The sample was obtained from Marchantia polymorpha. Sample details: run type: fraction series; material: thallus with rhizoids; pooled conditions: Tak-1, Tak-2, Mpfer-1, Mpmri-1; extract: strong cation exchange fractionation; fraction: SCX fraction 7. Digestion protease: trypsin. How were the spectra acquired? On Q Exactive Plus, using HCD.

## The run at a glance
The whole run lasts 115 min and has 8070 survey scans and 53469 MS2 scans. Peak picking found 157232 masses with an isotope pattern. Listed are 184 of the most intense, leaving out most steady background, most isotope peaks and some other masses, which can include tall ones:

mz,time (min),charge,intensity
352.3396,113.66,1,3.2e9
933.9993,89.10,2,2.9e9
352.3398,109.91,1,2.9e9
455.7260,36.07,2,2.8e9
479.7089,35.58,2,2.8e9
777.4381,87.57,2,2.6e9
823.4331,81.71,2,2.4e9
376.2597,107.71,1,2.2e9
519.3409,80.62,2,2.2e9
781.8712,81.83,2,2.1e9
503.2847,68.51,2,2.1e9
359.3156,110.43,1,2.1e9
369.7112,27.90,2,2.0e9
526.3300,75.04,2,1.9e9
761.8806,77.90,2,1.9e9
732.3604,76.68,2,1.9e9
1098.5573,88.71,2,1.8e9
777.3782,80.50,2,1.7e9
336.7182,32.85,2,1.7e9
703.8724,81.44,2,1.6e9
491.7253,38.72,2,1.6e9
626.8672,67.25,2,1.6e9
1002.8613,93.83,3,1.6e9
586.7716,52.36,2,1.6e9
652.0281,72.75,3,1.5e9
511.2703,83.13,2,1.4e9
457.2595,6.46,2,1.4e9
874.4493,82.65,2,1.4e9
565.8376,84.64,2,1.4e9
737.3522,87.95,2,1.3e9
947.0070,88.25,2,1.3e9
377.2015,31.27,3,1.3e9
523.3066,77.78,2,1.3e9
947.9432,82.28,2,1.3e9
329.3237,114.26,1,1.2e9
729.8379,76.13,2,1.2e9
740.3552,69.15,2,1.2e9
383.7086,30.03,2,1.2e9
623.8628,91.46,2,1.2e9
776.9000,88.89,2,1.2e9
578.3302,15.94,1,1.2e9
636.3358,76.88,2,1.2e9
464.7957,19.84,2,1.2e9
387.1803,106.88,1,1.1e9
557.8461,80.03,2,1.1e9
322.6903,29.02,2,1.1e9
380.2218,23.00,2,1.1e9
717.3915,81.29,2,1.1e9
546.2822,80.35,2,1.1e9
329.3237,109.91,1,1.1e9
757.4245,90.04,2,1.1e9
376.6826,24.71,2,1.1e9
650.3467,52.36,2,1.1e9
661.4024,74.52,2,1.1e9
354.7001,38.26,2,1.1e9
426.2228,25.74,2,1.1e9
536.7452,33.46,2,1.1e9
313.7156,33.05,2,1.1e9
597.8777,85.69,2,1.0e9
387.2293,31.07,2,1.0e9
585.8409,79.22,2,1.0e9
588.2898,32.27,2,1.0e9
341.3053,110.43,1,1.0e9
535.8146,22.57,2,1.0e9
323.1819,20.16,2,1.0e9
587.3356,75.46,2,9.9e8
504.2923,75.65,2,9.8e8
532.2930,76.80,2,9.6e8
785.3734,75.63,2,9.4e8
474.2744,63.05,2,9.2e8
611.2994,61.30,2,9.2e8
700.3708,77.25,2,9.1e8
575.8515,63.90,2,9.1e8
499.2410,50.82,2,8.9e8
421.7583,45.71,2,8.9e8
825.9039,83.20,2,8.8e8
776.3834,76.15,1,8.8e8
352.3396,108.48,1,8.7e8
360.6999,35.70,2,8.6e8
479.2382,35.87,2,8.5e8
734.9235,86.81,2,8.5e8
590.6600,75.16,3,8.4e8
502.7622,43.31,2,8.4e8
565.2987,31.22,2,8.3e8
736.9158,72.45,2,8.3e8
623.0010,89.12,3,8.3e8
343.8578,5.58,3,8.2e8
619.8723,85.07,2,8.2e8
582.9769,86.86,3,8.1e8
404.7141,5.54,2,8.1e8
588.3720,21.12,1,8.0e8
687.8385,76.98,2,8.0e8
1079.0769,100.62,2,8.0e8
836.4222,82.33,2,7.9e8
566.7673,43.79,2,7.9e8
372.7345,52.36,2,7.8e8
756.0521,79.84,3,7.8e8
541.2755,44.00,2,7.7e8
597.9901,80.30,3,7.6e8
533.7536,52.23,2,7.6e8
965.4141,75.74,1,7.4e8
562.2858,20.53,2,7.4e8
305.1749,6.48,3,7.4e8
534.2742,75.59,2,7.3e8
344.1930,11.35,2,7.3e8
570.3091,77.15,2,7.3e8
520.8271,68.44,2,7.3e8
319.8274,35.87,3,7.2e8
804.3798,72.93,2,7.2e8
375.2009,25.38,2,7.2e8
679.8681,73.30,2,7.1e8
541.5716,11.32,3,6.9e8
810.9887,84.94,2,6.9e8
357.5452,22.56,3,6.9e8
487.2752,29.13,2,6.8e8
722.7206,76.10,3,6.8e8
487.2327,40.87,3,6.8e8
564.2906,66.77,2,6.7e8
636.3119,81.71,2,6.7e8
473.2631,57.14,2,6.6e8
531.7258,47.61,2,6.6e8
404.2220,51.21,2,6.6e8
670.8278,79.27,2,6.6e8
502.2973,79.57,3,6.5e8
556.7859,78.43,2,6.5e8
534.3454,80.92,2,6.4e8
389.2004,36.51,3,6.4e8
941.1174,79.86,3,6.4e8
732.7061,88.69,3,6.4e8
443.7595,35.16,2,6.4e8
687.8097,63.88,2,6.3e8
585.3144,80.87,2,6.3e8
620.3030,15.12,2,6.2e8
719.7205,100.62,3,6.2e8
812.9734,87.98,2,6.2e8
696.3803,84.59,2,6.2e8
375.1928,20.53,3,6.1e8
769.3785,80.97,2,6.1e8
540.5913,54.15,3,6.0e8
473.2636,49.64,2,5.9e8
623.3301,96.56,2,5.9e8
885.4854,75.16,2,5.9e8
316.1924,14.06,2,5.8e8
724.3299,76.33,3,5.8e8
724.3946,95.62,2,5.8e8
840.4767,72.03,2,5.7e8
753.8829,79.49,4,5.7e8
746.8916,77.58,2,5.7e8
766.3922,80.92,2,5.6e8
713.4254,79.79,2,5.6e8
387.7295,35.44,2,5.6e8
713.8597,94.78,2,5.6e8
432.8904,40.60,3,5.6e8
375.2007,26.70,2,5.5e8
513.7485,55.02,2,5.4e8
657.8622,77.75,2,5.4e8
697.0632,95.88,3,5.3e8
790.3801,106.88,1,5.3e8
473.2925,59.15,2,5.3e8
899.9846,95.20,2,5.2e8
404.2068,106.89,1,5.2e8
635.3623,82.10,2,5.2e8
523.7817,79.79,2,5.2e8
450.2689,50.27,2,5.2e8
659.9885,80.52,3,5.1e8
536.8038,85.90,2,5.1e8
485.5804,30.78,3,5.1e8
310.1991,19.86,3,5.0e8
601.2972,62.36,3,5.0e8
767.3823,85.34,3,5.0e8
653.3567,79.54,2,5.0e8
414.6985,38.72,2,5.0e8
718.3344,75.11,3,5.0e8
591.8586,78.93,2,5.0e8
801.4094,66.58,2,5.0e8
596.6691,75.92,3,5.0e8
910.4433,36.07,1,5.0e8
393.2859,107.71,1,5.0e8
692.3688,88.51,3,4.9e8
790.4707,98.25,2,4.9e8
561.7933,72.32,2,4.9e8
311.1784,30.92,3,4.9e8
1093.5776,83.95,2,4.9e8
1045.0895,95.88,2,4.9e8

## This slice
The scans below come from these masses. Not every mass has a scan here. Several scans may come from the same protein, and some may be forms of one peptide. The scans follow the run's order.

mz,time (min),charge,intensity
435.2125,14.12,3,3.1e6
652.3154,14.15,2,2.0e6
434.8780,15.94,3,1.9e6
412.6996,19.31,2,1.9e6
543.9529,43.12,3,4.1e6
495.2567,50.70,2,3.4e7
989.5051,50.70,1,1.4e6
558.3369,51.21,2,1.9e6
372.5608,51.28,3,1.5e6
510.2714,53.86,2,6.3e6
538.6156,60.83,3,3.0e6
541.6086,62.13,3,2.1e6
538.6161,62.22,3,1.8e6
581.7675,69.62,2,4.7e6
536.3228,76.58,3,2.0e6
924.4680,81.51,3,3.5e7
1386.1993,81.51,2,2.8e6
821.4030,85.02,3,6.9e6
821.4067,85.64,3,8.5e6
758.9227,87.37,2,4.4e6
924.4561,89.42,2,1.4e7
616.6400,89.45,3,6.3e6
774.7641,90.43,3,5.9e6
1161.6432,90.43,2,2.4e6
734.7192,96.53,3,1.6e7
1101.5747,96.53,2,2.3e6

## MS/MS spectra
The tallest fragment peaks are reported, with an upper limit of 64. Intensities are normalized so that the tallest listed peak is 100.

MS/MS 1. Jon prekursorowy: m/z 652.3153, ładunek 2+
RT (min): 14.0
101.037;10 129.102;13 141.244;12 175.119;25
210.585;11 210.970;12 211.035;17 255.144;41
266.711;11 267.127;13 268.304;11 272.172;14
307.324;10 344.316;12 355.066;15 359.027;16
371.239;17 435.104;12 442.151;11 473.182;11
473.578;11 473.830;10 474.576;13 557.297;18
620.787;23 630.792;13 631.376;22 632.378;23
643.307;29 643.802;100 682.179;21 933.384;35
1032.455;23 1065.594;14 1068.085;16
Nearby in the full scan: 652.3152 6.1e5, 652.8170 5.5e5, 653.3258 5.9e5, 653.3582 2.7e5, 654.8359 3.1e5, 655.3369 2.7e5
Peak annotations:
643.802  precursor-NH3++
255.144  y_2-NH3
933.384  b_9
643.307  precursor-H2O++
175.119  y_1
1032.455  b_10
557.297  y_5
371.239  y_3
272.172  y_2
Candidate: RTSEGSEGEVPR
Match confidence: very likely

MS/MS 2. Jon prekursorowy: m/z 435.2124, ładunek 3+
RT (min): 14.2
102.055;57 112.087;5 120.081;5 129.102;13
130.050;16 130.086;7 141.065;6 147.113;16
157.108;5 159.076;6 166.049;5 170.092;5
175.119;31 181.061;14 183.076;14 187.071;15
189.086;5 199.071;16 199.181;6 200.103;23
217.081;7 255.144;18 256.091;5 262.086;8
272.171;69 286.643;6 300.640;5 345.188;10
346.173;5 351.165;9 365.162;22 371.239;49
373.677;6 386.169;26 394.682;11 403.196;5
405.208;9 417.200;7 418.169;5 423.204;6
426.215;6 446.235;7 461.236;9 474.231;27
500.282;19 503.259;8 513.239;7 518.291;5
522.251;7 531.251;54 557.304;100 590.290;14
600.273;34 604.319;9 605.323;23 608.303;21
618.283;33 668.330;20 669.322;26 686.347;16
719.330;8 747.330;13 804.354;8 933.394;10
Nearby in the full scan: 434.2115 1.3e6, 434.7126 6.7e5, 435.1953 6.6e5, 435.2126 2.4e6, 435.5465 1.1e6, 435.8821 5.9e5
Same neutral mass as scan 1, in a different charge state and at about the same time. Shared peaks include that scan's b_9, y_1, y_2, y_3 and y_5.
Peak annotations:
557.304  y_5
272.171  y_2
102.055  Imm-E
531.251  b_5
371.239  y_3
600.273  b_6-H2O
618.283  b_6
175.119  y_1
474.231  b_4
669.322  y_6-NH3
365.162  b_7-H2O++
668.330  y_6-H2O
500.282  y_4
255.144  y_2-NH3
686.347  y_6
199.071  internal SE-H2O
187.071  internal EG
590.290  a_6
747.330  b_7
345.188  b_3
933.394  b_9
503.259  a_5
804.354  b_8
719.330  a_7
217.081  internal SE
446.235  a_4
513.239  b_5-H2O
159.076  internal EG-CO
189.086  internal TS
112.087  Imm-R-NH3
300.640  b_6-H2O++
157.108  y_1-H2O
Candidate: RTSEGSEGEVPR
Match confidence: near certain

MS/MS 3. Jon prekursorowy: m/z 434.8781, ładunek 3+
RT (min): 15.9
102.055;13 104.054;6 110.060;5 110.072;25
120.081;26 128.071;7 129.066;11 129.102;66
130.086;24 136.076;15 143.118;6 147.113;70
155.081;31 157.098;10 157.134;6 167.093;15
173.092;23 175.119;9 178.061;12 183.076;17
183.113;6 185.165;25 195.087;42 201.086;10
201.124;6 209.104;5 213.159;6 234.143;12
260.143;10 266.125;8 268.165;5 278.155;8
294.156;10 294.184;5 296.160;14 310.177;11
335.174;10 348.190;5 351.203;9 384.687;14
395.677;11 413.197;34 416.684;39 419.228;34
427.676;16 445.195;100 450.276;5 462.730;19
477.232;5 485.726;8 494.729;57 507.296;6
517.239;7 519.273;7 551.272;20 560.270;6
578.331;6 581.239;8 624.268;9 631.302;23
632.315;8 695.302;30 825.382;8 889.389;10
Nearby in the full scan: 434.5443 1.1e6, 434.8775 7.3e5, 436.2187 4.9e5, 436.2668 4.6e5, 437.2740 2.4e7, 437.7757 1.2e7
Peak annotations:
445.195  y_8++
147.113  y_1
129.102  y_1-H2O
494.729  y_9++
195.087  internal GH
416.684  y_7++
413.197  b_8++
695.302  y_6
110.072  Imm-H
185.165  internal LV-CO
130.086  y_1-NH3
173.092  a_2
631.302  y_6-CH4SO
551.272  y_10++
462.730  y_9-CH4SO++
183.076  b_2-H2O
167.093  internal GH-CO
384.687  y_7-CH4SO++
296.160  b_3-H2O
102.055  a_1
234.143  y_2
201.086  b_2
294.156  internal VGH
157.098  internal VG
889.389  y_8
624.268  y_5
266.125  internal GHA
825.382  b_8
485.726  y_9-H2O++
519.273  y_10-CH4SO++
213.159  internal LV
104.054  Imm-M
560.270  y_5-CH4SO
209.104  internal HA
348.190  y_3
477.232  y_4
Candidate: EALVGHAM(ox)ENSK at M+1
Match confidence: near certain

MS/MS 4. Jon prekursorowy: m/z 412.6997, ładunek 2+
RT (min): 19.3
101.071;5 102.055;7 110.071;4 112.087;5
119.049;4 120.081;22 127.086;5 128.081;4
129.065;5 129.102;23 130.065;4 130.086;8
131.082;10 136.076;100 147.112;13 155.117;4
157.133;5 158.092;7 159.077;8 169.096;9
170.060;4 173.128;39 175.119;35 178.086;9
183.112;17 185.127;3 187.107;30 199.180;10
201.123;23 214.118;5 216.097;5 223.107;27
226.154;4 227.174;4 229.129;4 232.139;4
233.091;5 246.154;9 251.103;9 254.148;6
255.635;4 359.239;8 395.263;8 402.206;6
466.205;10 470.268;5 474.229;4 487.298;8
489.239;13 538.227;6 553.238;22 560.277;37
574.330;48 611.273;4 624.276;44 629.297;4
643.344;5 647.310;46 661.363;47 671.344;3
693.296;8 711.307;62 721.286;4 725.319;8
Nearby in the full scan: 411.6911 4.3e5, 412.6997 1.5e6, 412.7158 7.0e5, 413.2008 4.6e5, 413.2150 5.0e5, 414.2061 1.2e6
Peak annotations:
711.307  y_7
647.310  y_7-CH4SO
624.276  y_6
173.128  a_2
560.277  y_6-CH4SO
175.119  y_1
201.123  b_2
553.238  y_5
183.112  b_2-H2O
489.239  y_5-CH4SO
466.205  y_4
693.296  y_7-H2O
158.092  y_1-NH3
402.206  y_4-CH4SO
254.148  b_3-H2O
112.087  Imm-R-NH3
216.097  internal ASG
Candidate: ISASGM(ox)SR
Match confidence: near certain

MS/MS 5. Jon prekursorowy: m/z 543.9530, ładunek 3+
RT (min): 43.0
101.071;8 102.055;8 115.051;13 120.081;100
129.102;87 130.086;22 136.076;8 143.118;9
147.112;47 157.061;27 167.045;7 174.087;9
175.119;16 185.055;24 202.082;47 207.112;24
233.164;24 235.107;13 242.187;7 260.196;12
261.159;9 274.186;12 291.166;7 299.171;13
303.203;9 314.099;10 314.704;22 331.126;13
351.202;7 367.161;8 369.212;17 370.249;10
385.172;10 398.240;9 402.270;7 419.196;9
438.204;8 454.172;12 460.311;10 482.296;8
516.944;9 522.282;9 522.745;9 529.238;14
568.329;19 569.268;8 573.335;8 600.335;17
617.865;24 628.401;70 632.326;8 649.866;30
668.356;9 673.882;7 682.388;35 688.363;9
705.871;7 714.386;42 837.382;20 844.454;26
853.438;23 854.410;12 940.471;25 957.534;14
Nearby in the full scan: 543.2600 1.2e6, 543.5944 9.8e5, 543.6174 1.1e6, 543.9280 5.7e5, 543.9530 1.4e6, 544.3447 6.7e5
Peak annotations:
129.102  y_1-H2O
628.401  y_6
202.082  b_2
147.112  y_1
714.386  y_13++
682.388  y_13-CH4SO++
649.866  y_12++
185.055  b_2-NH3
617.865  y_12-CH4SO++
130.086  y_1-NH3
314.704  y_6++
837.382  b_8-NH3
568.329  y_11-CH4SO++
600.335  y_11++
369.212  internal PASL
331.126  b_3
854.410  b_8
260.196  y_2
460.311  y_4
314.099  b_3-NH3
419.196  b_8-NH3++
174.087  a_2
522.282  y_10++
102.055  Imm-E
482.296  internal PASLI
569.268  b_5-NH3
705.871  y_13-NH3++
242.187  y_2-H2O
Candidate: SNEVRPNGM(ox)PASLIK at M+1
Match confidence: near certain

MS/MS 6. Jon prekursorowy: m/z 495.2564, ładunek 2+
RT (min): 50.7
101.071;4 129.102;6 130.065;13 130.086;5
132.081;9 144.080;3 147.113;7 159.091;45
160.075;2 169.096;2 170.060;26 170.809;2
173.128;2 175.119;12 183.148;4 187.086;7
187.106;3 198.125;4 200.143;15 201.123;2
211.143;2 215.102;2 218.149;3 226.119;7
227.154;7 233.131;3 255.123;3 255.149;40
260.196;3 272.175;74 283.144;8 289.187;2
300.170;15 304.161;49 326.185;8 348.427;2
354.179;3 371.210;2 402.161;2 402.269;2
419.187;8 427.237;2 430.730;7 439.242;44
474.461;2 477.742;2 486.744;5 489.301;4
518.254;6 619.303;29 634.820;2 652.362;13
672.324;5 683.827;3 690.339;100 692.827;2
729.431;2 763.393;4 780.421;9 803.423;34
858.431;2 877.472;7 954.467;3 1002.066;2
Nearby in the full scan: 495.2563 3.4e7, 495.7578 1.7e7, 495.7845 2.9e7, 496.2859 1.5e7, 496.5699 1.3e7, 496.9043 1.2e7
Peak annotations:
690.339  y_6
272.175  a_2
304.161  y_2
159.091  Imm-W
803.423  y_7
619.303  y_5
300.170  b_2
175.119  y_1
419.187  y_3
518.254  y_4
486.744  precursor-NH3++
672.324  y_6-H2O
187.106  internal VD-CO
201.123  internal TV
173.128  internal TV-CO
402.161  y_3-NH3
371.210  b_3
215.102  internal VD
Candidate: WLATVDER
Match confidence: near certain
Apparently also in the isolation window: LPQYSLAAK (2+, m/z 495.78): y_1 147.113, b_2 211.143, y_2 218.149, y_3 289.187, y_4 402.269, y_5 489.301, y_6 652.362, y_7 780.421, y_8 877.472

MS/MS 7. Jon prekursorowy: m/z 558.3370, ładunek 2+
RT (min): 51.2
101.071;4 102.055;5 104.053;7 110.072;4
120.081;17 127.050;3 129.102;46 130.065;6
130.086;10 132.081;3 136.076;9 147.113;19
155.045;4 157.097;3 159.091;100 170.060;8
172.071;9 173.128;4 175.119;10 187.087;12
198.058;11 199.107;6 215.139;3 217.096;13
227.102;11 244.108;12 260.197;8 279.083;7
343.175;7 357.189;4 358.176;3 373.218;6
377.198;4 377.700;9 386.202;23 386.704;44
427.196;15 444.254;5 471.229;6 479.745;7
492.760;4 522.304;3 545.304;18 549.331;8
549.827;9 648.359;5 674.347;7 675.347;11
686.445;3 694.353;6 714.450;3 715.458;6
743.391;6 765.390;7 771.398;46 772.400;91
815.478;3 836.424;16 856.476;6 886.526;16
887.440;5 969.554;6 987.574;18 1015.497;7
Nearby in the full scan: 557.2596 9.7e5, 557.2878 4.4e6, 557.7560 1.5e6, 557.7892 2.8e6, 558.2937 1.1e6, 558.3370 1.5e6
Peak annotations:
129.102  y_1-H2O
147.113  y_1
987.574  y_9
886.526  y_8
130.086  y_1-NH3
549.827  precursor-NH3++
549.331  precursor-H2O++
260.197  y_2
969.554  b_9
856.476  b_8
743.391  b_7
102.055  Imm-E
815.478  y_7
686.445  y_6
Candidate: KTAEALEILK
Match confidence: very likely
Apparently also in the isolation window: VGWPETAPTR (2+, m/z 557.29): b_2 157.097, y_1 175.119, b_3 343.175, y_3 373.218, y_4 444.254, y_5 545.304, y_6 674.347, y_7 771.398

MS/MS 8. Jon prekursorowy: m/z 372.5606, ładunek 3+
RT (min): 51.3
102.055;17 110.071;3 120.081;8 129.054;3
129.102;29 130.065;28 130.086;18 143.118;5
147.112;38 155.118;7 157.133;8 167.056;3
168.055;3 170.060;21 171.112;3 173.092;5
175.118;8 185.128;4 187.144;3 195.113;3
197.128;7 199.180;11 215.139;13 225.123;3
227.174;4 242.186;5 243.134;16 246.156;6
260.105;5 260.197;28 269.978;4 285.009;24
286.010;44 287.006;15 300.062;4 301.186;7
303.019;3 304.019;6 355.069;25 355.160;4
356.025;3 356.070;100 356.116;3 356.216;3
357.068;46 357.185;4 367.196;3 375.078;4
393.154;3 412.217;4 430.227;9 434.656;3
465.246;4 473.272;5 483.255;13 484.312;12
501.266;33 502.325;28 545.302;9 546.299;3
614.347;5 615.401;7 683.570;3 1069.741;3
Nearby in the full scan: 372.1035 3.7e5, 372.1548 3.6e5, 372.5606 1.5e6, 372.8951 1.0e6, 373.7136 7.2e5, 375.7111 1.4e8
Peak annotations:
147.112  y_1
501.266  b_5
129.102  y_1-H2O
260.197  y_2
502.325  y_4
130.086  y_1-NH3
102.055  Imm-E
483.255  b_5-H2O
484.312  y_4-H2O
430.227  b_4
615.401  y_5
301.186  b_3
473.272  a_5
614.347  b_6
242.186  y_2-H2O
412.217  b_4-H2O
356.216  internal LEI
187.144  y_3++
Candidate: KTAEALEILK
Match confidence: near certain

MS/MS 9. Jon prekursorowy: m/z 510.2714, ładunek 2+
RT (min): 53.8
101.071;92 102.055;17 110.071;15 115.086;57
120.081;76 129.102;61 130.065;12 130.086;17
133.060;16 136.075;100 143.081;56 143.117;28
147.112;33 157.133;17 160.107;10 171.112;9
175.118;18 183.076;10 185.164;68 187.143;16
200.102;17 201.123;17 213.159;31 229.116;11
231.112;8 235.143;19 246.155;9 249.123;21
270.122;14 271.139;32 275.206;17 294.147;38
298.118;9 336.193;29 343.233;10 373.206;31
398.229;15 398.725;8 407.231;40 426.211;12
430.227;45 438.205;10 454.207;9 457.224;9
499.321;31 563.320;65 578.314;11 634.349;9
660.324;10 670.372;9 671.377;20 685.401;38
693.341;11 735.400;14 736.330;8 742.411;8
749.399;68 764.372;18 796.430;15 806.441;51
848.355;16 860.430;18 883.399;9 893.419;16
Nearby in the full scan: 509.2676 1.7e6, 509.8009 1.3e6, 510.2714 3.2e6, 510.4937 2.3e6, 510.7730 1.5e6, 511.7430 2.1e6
Peak annotations:
101.071  Imm-Q
749.399  y_6
563.320  y_5
129.102  y_1-H2O
115.086  a_2
143.081  b_2
407.231  y_3
685.401  y_6-CH4SO
294.147  y_2
147.112  y_1
271.139  b_3
499.321  y_5-CH4SO
860.430  y_7-NH3
130.086  y_1-NH3
343.233  y_3-CH4SO
Candidate: AAQWGVLM(ox)K
Match confidence: near certain
Apparently also in the isolation window: DQLHNAGFYVEADTSDKK (4+, m/z 510.24): y_2 275.206, y_5 578.314, y_6 693.341, b_7 736.330, y_7 764.372, b_8 883.399, y_8 893.419

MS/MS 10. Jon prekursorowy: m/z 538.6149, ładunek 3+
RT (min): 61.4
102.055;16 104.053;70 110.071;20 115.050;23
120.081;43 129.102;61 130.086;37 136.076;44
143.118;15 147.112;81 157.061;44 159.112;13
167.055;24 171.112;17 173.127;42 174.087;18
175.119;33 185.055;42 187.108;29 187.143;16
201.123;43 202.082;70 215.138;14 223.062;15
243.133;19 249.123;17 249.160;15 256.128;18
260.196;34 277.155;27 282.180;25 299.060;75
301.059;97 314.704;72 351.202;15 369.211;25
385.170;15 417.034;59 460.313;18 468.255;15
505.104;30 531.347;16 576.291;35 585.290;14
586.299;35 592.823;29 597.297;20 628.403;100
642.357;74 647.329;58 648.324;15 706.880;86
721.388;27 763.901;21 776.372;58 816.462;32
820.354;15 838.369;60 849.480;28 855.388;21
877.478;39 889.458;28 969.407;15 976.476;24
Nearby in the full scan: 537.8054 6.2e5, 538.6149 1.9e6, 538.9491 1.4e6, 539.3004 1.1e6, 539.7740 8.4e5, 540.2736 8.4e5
Peak annotations:
628.403  y_6
706.880  y_13++
147.112  y_1
642.357  y_12++
314.704  y_6++
202.082  b_2
104.053  Imm-M
129.102  y_1-H2O
838.369  b_8-NH3
201.123  internal SL
173.127  internal SL-CO
185.055  b_2-NH3
130.086  y_1-NH3
260.196  y_2
816.462  y_8
592.823  y_11++
369.211  internal PASL
855.388  b_8
763.901  y_14++
174.087  a_2
460.313  y_4
256.128  internal PAS
102.055  Imm-E
531.347  y_5
187.143  y_3++
468.255  internal VRPN(deam)
969.407  b_9-NH3
Candidate: SNEVRPN(deam)GMPASLIK
Match confidence: very likely

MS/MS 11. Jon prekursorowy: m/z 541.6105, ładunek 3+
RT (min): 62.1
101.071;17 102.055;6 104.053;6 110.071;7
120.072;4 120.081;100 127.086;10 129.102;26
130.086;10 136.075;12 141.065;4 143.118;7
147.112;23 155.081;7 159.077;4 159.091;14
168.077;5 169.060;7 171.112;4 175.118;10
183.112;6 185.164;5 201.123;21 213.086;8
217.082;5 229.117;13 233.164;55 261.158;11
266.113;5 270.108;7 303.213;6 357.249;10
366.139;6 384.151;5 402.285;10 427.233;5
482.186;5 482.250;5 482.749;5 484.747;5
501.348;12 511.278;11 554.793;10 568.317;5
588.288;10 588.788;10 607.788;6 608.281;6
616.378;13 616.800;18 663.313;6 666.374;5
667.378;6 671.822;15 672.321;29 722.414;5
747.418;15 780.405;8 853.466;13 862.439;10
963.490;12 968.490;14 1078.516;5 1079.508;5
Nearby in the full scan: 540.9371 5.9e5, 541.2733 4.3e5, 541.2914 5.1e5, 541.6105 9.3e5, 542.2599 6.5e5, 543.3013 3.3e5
Peak annotations:
120.081  Imm-F
233.164  a_2
672.321  y_12-NH3++
129.102  y_1-H2O
147.112  y_1
616.800  y_11++
101.071  Imm-Q
747.418  y_6
671.822  y_12-H2O++
616.378  y_5
501.348  y_4
963.490  y_8
261.158  b_2
130.086  y_1-NH3
588.788  y_10++ 13C
588.288  y_10++
402.285  y_3
862.439  y_7
127.086  internal GP-CO
213.086  internal PD
270.108  internal GPD
155.081  internal GP
607.788  y_11-H2O++
104.053  Imm-M
608.281  y_11-NH3++
303.213  y_2
217.082  internal DT
482.749  y_8++ 13C
482.250  y_8++
1078.516  y_9
Candidate: FLQGPDTDMDVVRK at M+2
Match confidence: near certain

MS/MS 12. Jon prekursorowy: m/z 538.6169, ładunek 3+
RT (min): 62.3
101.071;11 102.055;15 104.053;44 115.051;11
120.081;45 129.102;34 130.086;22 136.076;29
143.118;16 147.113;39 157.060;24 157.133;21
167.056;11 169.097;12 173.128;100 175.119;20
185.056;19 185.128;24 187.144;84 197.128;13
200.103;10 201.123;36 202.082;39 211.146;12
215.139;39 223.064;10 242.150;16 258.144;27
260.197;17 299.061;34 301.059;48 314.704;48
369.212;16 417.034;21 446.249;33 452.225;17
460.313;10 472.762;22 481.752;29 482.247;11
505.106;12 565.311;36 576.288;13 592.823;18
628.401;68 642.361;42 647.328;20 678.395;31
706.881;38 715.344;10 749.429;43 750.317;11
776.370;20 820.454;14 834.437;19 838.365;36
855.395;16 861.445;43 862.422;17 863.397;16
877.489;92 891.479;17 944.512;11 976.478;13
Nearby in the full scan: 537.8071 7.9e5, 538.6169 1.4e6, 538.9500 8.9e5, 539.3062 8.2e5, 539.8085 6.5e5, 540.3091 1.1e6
Same precursor as scan 10. Recurring here: that scan's y_2, y_3++, y_4, y_6, y_6++, y_11++, y_12++ and y_13++.
Peak annotations:
187.144  y_3++
628.401  y_6
314.704  y_6++
104.053  Imm-M
642.361  y_12++
147.113  y_1
202.082  b_2
706.881  y_13++
838.365  b_8-NH3
129.102  y_1-H2O
130.086  y_1-NH3
185.056  b_2-NH3
592.823  y_11++
260.197  y_2
855.395  b_8
369.212  internal PASL
102.055  Imm-E
460.313  y_4
Candidate: SNEVRPN(deam)GMPASLIK
Match confidence: very likely

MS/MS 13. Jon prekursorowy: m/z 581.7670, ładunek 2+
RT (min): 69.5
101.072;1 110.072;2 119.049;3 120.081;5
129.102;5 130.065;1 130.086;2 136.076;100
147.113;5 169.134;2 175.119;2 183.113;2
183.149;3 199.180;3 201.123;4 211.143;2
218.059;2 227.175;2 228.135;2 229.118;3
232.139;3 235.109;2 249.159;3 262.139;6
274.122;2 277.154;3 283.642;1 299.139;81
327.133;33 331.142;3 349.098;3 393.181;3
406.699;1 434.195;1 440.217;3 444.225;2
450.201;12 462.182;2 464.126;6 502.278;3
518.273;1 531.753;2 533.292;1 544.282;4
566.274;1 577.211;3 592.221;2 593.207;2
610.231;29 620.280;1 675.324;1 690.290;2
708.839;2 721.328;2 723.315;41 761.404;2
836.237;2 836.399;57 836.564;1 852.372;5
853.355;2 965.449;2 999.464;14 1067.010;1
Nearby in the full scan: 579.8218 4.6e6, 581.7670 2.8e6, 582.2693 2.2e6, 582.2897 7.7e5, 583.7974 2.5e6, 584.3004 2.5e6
Peak annotations:
136.076  Imm-Y
299.139  a_2
836.399  y_7
723.315  y_6
327.133  b_2
610.231  y_5
999.464  y_8
450.201  y_4
464.126  internal C(cam)GMD
262.139  y_2
129.102  y_1-H2O
147.113  y_1
249.159  internal YI-CO
440.217  b_3
199.180  internal IL-CO
331.142  internal LC(cam)G
349.098  internal C(cam)GM
393.181  y_3
277.154  internal YI
130.086  y_1-NH3
274.122  internal LC(cam)
218.059  internal C(cam)G
444.225  internal ILC(cam)G
593.207  y_5-NH3
592.221  y_5-H2O
227.175  internal IL
462.182  internal LC(cam)GM
Candidate: YYILC(cam)GMDK
Match confidence: near certain

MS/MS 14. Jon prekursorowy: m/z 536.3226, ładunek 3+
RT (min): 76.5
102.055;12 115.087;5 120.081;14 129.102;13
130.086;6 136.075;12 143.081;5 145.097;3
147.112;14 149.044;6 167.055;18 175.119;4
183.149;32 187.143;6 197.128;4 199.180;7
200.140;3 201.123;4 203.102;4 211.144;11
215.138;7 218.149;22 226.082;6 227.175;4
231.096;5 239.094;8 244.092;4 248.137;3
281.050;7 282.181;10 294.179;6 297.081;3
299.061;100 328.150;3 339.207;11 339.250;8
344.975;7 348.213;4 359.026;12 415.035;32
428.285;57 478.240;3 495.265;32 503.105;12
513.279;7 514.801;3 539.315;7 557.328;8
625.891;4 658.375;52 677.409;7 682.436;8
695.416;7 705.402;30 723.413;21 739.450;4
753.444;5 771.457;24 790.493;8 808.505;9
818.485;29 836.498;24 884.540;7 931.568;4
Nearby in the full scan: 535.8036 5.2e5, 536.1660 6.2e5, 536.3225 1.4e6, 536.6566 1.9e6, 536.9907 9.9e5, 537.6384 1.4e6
Peak annotations:
428.285  y_4
658.375  y_6
495.265  b_4-H2O
183.149  internal PI-CO
705.402  b_6-H2O
818.485  b_7-H2O
836.498  b_7
771.457  y_7
218.149  y_2
723.413  b_6
147.112  y_1
129.102  y_1-H2O
102.055  a_1
211.144  internal PI
282.181  internal PIA
808.505  a_7
682.436  y_12++
557.328  y_5
884.540  y_8
695.416  a_6
539.315  y_5-H2O
215.138  internal LT
513.279  b_4
199.180  internal IL-CO
187.143  internal LT-CO
130.086  y_1-NH3
226.082  b_2-H2O
231.096  internal TE
753.444  y_7-H2O
227.175  internal IL
201.123  y_2-NH3
739.450  y_13++
203.102  internal TE-CO
625.891  y_11++
197.128  internal LT-H2O
931.568  b_8-H2O
244.092  b_2
328.150  internal TEP
200.140  y_2-H2O
248.137  b_4-H2O++
Candidate: ENLRPILLTEPIAK
Match confidence: near certain

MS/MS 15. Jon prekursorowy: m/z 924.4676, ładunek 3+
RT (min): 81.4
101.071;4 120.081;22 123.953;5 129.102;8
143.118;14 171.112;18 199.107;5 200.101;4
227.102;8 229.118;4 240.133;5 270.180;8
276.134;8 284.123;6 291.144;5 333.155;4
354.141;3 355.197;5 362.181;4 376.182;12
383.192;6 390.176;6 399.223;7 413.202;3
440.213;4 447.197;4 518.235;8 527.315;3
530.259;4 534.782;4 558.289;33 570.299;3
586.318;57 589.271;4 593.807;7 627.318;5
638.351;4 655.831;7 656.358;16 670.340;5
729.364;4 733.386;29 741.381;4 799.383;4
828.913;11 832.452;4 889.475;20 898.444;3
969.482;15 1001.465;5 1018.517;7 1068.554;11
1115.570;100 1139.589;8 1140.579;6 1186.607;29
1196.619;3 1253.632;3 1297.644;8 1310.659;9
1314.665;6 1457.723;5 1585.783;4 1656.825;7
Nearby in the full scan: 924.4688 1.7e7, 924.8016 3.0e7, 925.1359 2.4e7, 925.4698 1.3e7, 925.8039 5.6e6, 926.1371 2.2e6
Peak annotations:
1115.570  y_11
586.318  y_6
558.289  y_11++
1186.607  y_12
733.386  y_7
120.081  Imm-F
889.475  y_9
171.112  b_2
656.358  b_6
969.482  b_9
143.118  a_2
376.182  y_4
1068.554  b_10
828.913  b_17++
1310.659  b_14
1139.589  b_11
1297.644  y_13-NH3
227.102  internal EP
270.180  b_3
276.134  internal FQ
129.102  y_1-H2O
655.831  b_14++
1018.517  y_10
1656.825  b_17
399.223  b_4
593.807  y_12++
383.192  internal PEGV
1314.665  y_13
390.176  internal GGFQ
284.123  internal PEG
355.197  internal KEP
199.107  internal EP-CO
1457.723  b_15
627.318  b_13++
530.259  internal PEGVF
333.155  internal GFQ
832.452  y_8
229.118  internal VE
440.213  internal PLGGD
729.364  b_15++
101.071  Imm-Q
638.351  b_6-H2O
534.782  b_10++
200.101  internal QA
1585.783  b_16
527.315  b_5
413.202  internal PSEV
570.299  b_11++
1196.619  b_12
1253.632  b_13
Candidate: AVVEKEPSEVAGGGFQAPEGVFPLGGDK
Match confidence: near certain

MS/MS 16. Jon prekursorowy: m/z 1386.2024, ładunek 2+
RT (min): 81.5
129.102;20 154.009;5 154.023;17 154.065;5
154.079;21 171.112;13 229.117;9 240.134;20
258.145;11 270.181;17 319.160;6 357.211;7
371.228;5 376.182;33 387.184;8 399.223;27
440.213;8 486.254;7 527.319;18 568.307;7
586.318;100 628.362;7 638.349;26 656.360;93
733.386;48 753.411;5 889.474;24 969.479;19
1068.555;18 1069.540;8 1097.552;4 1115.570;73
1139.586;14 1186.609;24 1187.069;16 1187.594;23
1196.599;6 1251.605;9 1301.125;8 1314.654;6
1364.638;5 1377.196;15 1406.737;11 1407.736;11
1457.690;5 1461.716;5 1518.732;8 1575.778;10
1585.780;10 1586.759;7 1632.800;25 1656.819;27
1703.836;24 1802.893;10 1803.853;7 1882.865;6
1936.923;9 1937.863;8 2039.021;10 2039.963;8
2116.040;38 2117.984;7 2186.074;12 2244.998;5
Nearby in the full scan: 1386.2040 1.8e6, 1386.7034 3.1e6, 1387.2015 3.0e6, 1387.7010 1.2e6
Same neutral mass as scan 15, in a different charge state and at about the same time. Recurring here: scan 15's b_17, y_4, y_6, y_7, y_9, y_11, y_12 and y_13.
Peak annotations:
586.318  y_6
656.360  b_6
1115.570  y_11
733.386  y_7
2116.040  y_22
376.182  y_4
1656.819  b_17
399.223  b_4
638.349  b_6-H2O
1632.800  y_17
1186.609  y_12
889.474  y_9
1703.836  y_18
129.102  y_1-H2O
240.134  internal EK-H2O
969.479  b_9
527.319  b_5
1068.555  b_10
270.181  b_3
1377.196  precursor-H2O++
1139.586  b_11
171.112  b_2
2186.074  b_22
258.145  internal EK
1585.780  b_16
2039.021  b_21
1802.893  y_19
1575.778  y_16
1251.605  y_25++
229.117  internal VE
387.184  internal EKE
440.213  internal PLGGD
357.211  internal VEK
486.254  internal VEKE
628.362  a_6
568.307  y_6-H2O
1314.654  y_13
319.160  y_3
753.411  b_7
371.228  a_4
1097.552  y_11-H2O
Candidate: AVVEKEPSEVAGGGFQAPEGVFPLGGDK
Match confidence: near certain

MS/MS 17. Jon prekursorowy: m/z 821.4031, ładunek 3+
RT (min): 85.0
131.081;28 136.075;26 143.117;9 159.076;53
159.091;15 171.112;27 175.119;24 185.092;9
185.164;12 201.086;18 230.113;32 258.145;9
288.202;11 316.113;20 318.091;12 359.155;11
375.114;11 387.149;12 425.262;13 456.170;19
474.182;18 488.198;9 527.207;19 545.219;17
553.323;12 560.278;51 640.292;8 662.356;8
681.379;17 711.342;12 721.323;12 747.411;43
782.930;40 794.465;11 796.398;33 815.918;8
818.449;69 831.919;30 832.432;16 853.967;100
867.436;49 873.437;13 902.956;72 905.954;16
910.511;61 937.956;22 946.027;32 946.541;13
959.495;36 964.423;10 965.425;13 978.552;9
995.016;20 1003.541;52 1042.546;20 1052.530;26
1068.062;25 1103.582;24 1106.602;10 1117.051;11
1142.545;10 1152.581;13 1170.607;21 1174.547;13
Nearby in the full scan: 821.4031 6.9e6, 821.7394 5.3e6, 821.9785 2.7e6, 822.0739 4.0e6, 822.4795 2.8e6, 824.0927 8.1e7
Peak annotations:
853.967  y_18-H3PO4++
902.956  y_18++
818.449  y_17-H3PO4++
910.511  y_19-H3PO4++
159.076  b_2
1003.541  y_21-H3PO4++
560.278  y_6
867.436  y_17++
747.411  y_15-H3PO4++
782.930  y_16-H3PO4++
959.495  y_19++
796.398  y_15++
230.113  b_3
946.027  y_20-H3PO4++
831.919  y_16++
131.081  a_2
171.112  internal GI
1052.530  y_21++
1068.062  y_22-H3PO4++
175.119  y_1
1103.582  y_23-H3PO4++
316.113  internal AED
995.016  y_20++
527.207  b_6-H2O
456.170  b_5-H2O
201.086  internal AE
474.182  b_5
545.219  b_6
387.149  internal AAED
711.342  y_13++
1117.051  y_22++
359.155  b_4
143.117  internal GI-CO
185.092  internal PS
662.356  y_13-H3PO4++
640.292  b_7-H2O
Candidate: SAAEDALAAAGIRPSQILS(ph)PSGSGR
Match confidence: very likely

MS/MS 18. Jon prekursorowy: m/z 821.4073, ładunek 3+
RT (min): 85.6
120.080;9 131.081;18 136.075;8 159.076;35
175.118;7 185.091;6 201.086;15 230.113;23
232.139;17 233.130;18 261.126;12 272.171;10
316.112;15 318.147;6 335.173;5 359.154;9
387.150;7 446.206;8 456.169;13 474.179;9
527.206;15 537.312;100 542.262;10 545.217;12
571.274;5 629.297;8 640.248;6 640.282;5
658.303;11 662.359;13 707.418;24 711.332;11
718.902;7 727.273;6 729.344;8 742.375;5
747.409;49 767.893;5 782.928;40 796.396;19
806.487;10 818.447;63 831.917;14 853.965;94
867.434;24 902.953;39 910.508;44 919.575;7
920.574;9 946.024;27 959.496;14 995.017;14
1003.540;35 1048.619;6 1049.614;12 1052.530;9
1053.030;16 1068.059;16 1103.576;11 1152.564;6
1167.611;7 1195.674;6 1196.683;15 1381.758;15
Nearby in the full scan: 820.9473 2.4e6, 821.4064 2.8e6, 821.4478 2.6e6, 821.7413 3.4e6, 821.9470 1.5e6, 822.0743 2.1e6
Peak annotations:
853.965  y_18-H3PO4++
818.447  y_17-H3PO4++
747.409  y_15-H3PO4++
910.508  y_19-H3PO4++
782.928  y_16-H3PO4++
902.953  y_18++
159.076  b_2
1003.540  y_21-H3PO4++
946.024  y_20-H3PO4++
867.434  y_17++
230.113  b_3
796.396  y_15++
131.081  a_2
232.139  y_2
1068.059  y_22-H3PO4++
1053.030  y_21++ 13C
527.206  b_6-H2O
201.086  internal AE
316.112  internal AED
959.496  y_19++
831.917  y_16++
995.017  y_20++
456.169  b_5-H2O
662.359  y_13-H3PO4++
545.217  b_6
658.303  b_7
1103.576  y_23-H3PO4++
711.332  b_8-H2O
542.262  y_6-H2O
474.179  b_5
1052.530  y_21++
359.154  b_4
629.297  y_7-H3PO4
729.344  b_8
387.150  internal AAED
718.902  y_14-H3PO4++
1167.611  y_12-H3PO4
175.118  y_1
727.273  y_7
185.091  internal PS
1152.564  y_23++
742.375  y_8-H3PO4
767.893  y_14++
Candidate: SAAEDALAAAGIRPSQILS(ph)PSGSGR
Match confidence: long shot
Competing matches: SAAEDALAAAGIRPSQILSPSGS(ph)GR (long shot); SAAEDALAAAGIRPSQILSPS(ph)GSGR (long shot)
Too few site-determining ions to place the modification firmly.

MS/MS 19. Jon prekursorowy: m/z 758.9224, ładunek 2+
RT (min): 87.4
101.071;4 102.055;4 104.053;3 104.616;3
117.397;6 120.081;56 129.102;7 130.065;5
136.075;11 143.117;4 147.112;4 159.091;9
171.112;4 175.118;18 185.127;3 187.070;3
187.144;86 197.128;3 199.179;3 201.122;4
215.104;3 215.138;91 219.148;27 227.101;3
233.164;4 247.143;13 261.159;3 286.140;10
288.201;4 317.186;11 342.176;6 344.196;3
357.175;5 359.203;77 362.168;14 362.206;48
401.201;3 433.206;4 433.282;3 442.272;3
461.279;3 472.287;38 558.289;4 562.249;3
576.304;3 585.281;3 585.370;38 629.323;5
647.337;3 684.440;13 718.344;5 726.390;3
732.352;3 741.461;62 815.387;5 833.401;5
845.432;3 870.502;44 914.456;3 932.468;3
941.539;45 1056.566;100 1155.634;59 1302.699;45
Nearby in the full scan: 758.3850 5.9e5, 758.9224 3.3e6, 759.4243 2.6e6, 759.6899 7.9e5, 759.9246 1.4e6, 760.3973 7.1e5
Peak annotations:
1056.566  y_10
215.138  b_2
187.144  a_2
359.203  y_3
741.461  y_7
1155.634  y_11
120.081  Imm-F
362.206  b_3
1302.699  y_12
941.539  y_9
870.502  y_8
585.370  y_5
472.287  y_4
219.148  internal FV-CO
175.118  y_1
362.168  internal FVD
684.440  y_6
247.143  internal FV
286.140  internal VDA
342.176  y_3-NH3
357.175  internal AEGV
815.387  b_8-H2O
833.401  b_8
629.323  b_6-H2O
233.164  internal LF-CO
558.289  b_5-H2O
102.055  Imm-E
433.206  internal FVDA
433.282  a_4
461.279  b_4
197.128  b_2-H2O
576.304  b_5
261.159  internal LF
932.468  b_9
647.337  b_6
344.196  b_3-H2O
215.104  internal VD
914.456  b_9-H2O
187.070  internal DA
Candidate: TLFVDAEGVLLPSR
Match confidence: near certain

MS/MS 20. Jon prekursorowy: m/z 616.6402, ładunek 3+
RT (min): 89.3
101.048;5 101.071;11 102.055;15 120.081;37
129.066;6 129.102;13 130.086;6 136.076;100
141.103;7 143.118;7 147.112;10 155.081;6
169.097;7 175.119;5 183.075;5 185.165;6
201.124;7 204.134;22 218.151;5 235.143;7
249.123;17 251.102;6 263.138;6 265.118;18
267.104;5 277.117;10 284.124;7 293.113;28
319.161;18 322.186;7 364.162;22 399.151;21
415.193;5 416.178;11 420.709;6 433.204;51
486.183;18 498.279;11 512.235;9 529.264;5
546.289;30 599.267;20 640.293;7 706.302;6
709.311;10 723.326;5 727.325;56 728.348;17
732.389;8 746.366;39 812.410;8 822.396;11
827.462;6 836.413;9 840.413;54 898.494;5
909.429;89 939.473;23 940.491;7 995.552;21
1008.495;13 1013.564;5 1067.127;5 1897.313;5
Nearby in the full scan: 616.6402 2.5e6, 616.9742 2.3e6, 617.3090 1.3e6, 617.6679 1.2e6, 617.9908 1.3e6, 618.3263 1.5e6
Peak annotations:
136.076  Imm-Y
909.429  y_8
727.325  b_7
840.413  b_8
433.204  y_4
746.366  y_7
546.289  y_5
293.113  internal YE
939.473  b_9
204.134  y_2
399.151  internal PGED
599.267  b_6
486.183  b_5
265.118  internal YE-CO
319.161  y_3
102.055  Imm-E
129.102  y_1-H2O
1008.495  y_9
101.071  Imm-Q
822.396  b_8-H2O
416.178  y_4-NH3
147.112  y_1
709.311  b_7-H2O
512.235  internal PGEDI
812.410  a_8
235.143  internal VY-CO
284.124  internal PGE
640.293  internal PGEDIQ
155.081  internal PG
263.138  internal VY
130.086  y_1-NH3
529.264  y_5-NH3
415.193  y_4-H2O
Candidate: SPGEDIQLVYEAINDGK
Match confidence: near certain

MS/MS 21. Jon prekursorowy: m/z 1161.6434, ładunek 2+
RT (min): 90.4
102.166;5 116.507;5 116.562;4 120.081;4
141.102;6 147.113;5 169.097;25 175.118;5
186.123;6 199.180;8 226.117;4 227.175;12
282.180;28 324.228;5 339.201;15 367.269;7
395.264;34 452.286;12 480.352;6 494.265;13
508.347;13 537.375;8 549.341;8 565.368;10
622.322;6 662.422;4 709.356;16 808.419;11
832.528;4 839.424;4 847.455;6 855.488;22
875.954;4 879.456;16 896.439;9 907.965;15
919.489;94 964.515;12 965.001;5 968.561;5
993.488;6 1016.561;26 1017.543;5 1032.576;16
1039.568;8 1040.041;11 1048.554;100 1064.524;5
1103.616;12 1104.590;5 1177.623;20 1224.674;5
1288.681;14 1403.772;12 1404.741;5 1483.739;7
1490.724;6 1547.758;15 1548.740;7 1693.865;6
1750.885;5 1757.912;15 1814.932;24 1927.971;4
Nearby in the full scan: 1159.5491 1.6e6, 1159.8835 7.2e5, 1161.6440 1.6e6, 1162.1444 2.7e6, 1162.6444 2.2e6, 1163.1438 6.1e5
Peak annotations:
1048.554  y_21++
919.489  y_8
395.264  b_4
282.180  internal LPA
1016.561  y_21-CH4SO++
169.097  internal PA
1814.932  y_18
855.488  y_8-CH4SO
1032.576  y_9
709.356  y_6
879.456  y_17++
339.201  internal PALG
1547.758  y_15
1757.912  y_17
907.965  y_18++
1288.681  y_12
494.265  y_4
508.347  b_5
964.515  y_19++
1403.772  b_15
1103.616  y_10
227.175  b_2
1040.041  y_21-NH3++
565.368  b_6
199.180  a_2
549.341  internal PALGPL
537.375  a_6
367.269  a_4
480.352  a_5
141.102  internal PA-CO
847.455  y_17-CH4SO++
622.322  y_5
324.228  b_3
147.113  y_1
832.528  b_9
662.422  b_7
Candidate: LLPALGPLGSDGQALPLSQSM(ox)LK
Match confidence: near certain

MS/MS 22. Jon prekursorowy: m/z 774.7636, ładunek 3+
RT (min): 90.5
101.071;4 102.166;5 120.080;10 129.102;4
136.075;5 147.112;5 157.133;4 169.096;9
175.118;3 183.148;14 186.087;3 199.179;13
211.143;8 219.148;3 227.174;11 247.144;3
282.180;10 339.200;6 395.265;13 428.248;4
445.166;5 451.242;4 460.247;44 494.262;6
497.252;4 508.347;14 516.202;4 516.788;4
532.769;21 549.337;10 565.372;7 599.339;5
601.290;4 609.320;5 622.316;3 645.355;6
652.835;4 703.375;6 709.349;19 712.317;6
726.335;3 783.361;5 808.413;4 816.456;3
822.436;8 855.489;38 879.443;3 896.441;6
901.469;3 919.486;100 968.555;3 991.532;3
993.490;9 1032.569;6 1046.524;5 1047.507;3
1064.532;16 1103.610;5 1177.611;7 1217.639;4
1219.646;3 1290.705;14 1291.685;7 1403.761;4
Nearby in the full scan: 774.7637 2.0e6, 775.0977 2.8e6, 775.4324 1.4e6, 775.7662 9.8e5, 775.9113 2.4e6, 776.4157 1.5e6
Same neutral mass as scan 21, at another charge and at about the same time. Recurring here: scan 21's y_1, y_4, y_5, y_6, y_8, y_9, y_10 and y_17++.
Peak annotations:
919.486  y_8
460.247  y_8++
855.489  y_8-CH4SO
709.349  y_6
1290.705  b_14
508.347  b_5
183.148  internal LP-CO
199.179  a_2
395.265  b_4
227.174  b_2
282.180  internal LPA
549.337  internal PALGPL
169.096  internal PA
211.143  internal LP
822.436  y_7
565.372  b_6
494.262  y_4
645.355  y_6-CH4SO
339.200  internal PALG
1032.569  y_9
147.112  y_1
1103.610  y_10
516.788  y_9++
1403.761  b_15
451.242  y_8-H2O++
101.071  Imm-Q
129.102  y_1-H2O
428.248  y_8-CH4SO++
1219.646  b_13
879.443  y_17++
901.469  y_8-H2O
622.316  y_5
186.087  internal GQ
Candidate: LLPALGPLGSDGQALPLSQSM(ox)LK
Match confidence: near certain

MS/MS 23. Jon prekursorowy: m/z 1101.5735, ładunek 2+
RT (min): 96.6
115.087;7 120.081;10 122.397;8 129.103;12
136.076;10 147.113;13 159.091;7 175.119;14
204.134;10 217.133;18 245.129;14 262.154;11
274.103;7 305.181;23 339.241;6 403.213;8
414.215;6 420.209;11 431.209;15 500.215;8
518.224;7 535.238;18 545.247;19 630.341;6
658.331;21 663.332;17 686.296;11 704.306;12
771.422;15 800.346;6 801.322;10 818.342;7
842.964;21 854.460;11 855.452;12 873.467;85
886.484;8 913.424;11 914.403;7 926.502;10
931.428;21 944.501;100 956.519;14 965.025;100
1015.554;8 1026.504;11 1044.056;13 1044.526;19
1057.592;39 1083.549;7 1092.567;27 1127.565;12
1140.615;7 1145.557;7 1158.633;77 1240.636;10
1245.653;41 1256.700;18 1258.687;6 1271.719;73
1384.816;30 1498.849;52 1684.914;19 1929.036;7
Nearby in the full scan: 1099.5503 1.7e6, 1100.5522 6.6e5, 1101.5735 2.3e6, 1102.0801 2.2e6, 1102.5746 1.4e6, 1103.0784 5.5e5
Peak annotations:
965.025  y_17++
944.501  y_9
873.467  y_8
1158.633  y_11
1271.719  y_12
1498.849  y_14
1057.592  y_10
1384.816  y_13
1092.567  precursor-H2O++
305.181  y_3
931.428  b_8
842.964  y_15++
658.331  internal PFWNL
1044.526  b_9
1684.914  y_15
545.247  internal PFWN
217.133  internal PF-CO
535.238  y_5
663.332  y_6
431.209  internal PFW
771.422  internal PFWNLL
245.129  internal PF
956.519  y_17-NH3++
147.113  y_1
1044.056  y_19++
129.103  y_1-H2O
1127.565  b_10-H2O
704.306  b_6
855.452  y_8-H2O
1026.504  b_9-H2O
913.424  b_8-H2O
686.296  b_6-H2O
420.209  y_4
926.502  y_9-H2O
120.081  Imm-F
1240.636  b_11-H2O
204.134  y_2
801.322  b_7-NH3
500.215  b_5-H2O
1015.554  y_18++
1140.615  y_11-H2O
518.224  b_5
274.103  b_3
818.342  b_7
1145.557  b_10
1929.036  y_17
914.403  b_8-NH3
159.091  Imm-W
414.215  internal WNL
800.346  b_7-H2O
339.241  internal PIK
Candidate: DGTPFWNLLTIAPIKDDTGK
Match confidence: near certain

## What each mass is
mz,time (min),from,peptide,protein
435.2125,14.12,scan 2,RTSEGSEGEVPR,non-specific serine/threonine protein kinase (A0A176WSA1)
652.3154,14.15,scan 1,RTSEGSEGEVPR,non-specific serine/threonine protein kinase (A0A176WSA1)
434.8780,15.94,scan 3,EALVGHAM(ox)ENSK at M+1,Phenylalanine ammonia-lyase (A0AAF6ALP3)
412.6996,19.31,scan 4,ISASGM(ox)SR,non-specific serine/threonine protein kinase (A0A176WSA1)
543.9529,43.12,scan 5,SNEVRPNGM(ox)PASLIK at M+1,non-specific serine/threonine protein kinase (A0A176WSA1)
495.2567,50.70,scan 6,WLATVDER,non-specific serine/threonine protein kinase (A0A176WSA1)
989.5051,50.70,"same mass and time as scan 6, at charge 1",WLATVDER,non-specific serine/threonine protein kinase (A0A176WSA1)
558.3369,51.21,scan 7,KTAEALEILK,Phenylalanine ammonia-lyase (A0AAF6ALP3)
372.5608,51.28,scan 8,KTAEALEILK,Phenylalanine ammonia-lyase (A0AAF6ALP3)
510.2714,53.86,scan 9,AAQWGVLM(ox)K,non-specific serine/threonine protein kinase (A0A176WSA1)
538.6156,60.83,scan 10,SNEVRPN(deam)GMPASLIK,non-specific serine/threonine protein kinase (A0A176WSA1)
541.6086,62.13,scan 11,FLQGPDTDMDVVRK at M+2,non-specific serine/threonine protein kinase (A0A176WSA1)
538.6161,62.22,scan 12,SNEVRPN(deam)GMPASLIK,non-specific serine/threonine protein kinase (A0A176WSA1)
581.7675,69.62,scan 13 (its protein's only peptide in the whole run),YYILC(cam)GMDK,AB hydrolase-1 domain-containing protein (A0A176WL56) (rests on one peptide)
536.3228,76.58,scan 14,ENLRPILLTEPIAK,non-specific serine/threonine protein kinase (A0A176WSA1)
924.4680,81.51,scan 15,AVVEKEPSEVAGGGFQAPEGVFPLGGDK,non-specific serine/threonine protein kinase (A0A176WSA1)
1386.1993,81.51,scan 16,AVVEKEPSEVAGGGFQAPEGVFPLGGDK,non-specific serine/threonine protein kinase (A0A176WSA1)
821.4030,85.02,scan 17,SAAEDALAAAGIRPSQILS(ph)PSGSGR,non-specific serine/threonine protein kinase (A0A176WSA1)
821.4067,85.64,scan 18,SAAEDALAAAGIRPSQILS(ph)PSGSGR (site uncertain),non-specific serine/threonine protein kinase (A0A176WSA1)
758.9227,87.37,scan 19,TLFVDAEGVLLPSR,Phenylalanine ammonia-lyase (A0AAF6ALP3)
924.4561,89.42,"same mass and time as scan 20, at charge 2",SPGEDIQLVYEAINDGK,Phenylalanine ammonia-lyase (A0AAF6ALP3)
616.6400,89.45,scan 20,SPGEDIQLVYEAINDGK,Phenylalanine ammonia-lyase (A0AAF6ALP3)
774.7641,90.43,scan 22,LLPALGPLGSDGQALPLSQSM(ox)LK,non-specific serine/threonine protein kinase (A0A176WSA1)
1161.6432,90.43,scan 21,LLPALGPLGSDGQALPLSQSM(ox)LK,non-specific serine/threonine protein kinase (A0A176WSA1)
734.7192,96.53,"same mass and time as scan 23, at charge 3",DGTPFWNLLTIAPIKDDTGK,non-specific serine/threonine protein kinase (A0A176WSA1)
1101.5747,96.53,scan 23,DGTPFWNLLTIAPIKDDTGK,non-specific serine/threonine protein kinase (A0A176WSA1)

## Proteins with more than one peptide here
- Scans 1, 2, 4, 5, 6, 9, 10, 11, 12, 14, 15, 16, 17, 18, 21, 22 and 23: 11 peptides of non-specific serine/threonine protein kinase (AXG93_2587s1380, A0A176WSA1). These scans cover residues 52-99, 126-133, 184-211, 231-239, 258-277, 364-383, 403-417, 630-643 and 951-964 of its 1115 residues.
- Scans 3, 7, 8, 19 and 20: 4 peptides of Phenylalanine ammonia-lyase (Mp_1g05190, A0AAF6ALP3). These scans cover residues 170-179, 217-230, 265-276 and 347-363 of its 387 residues.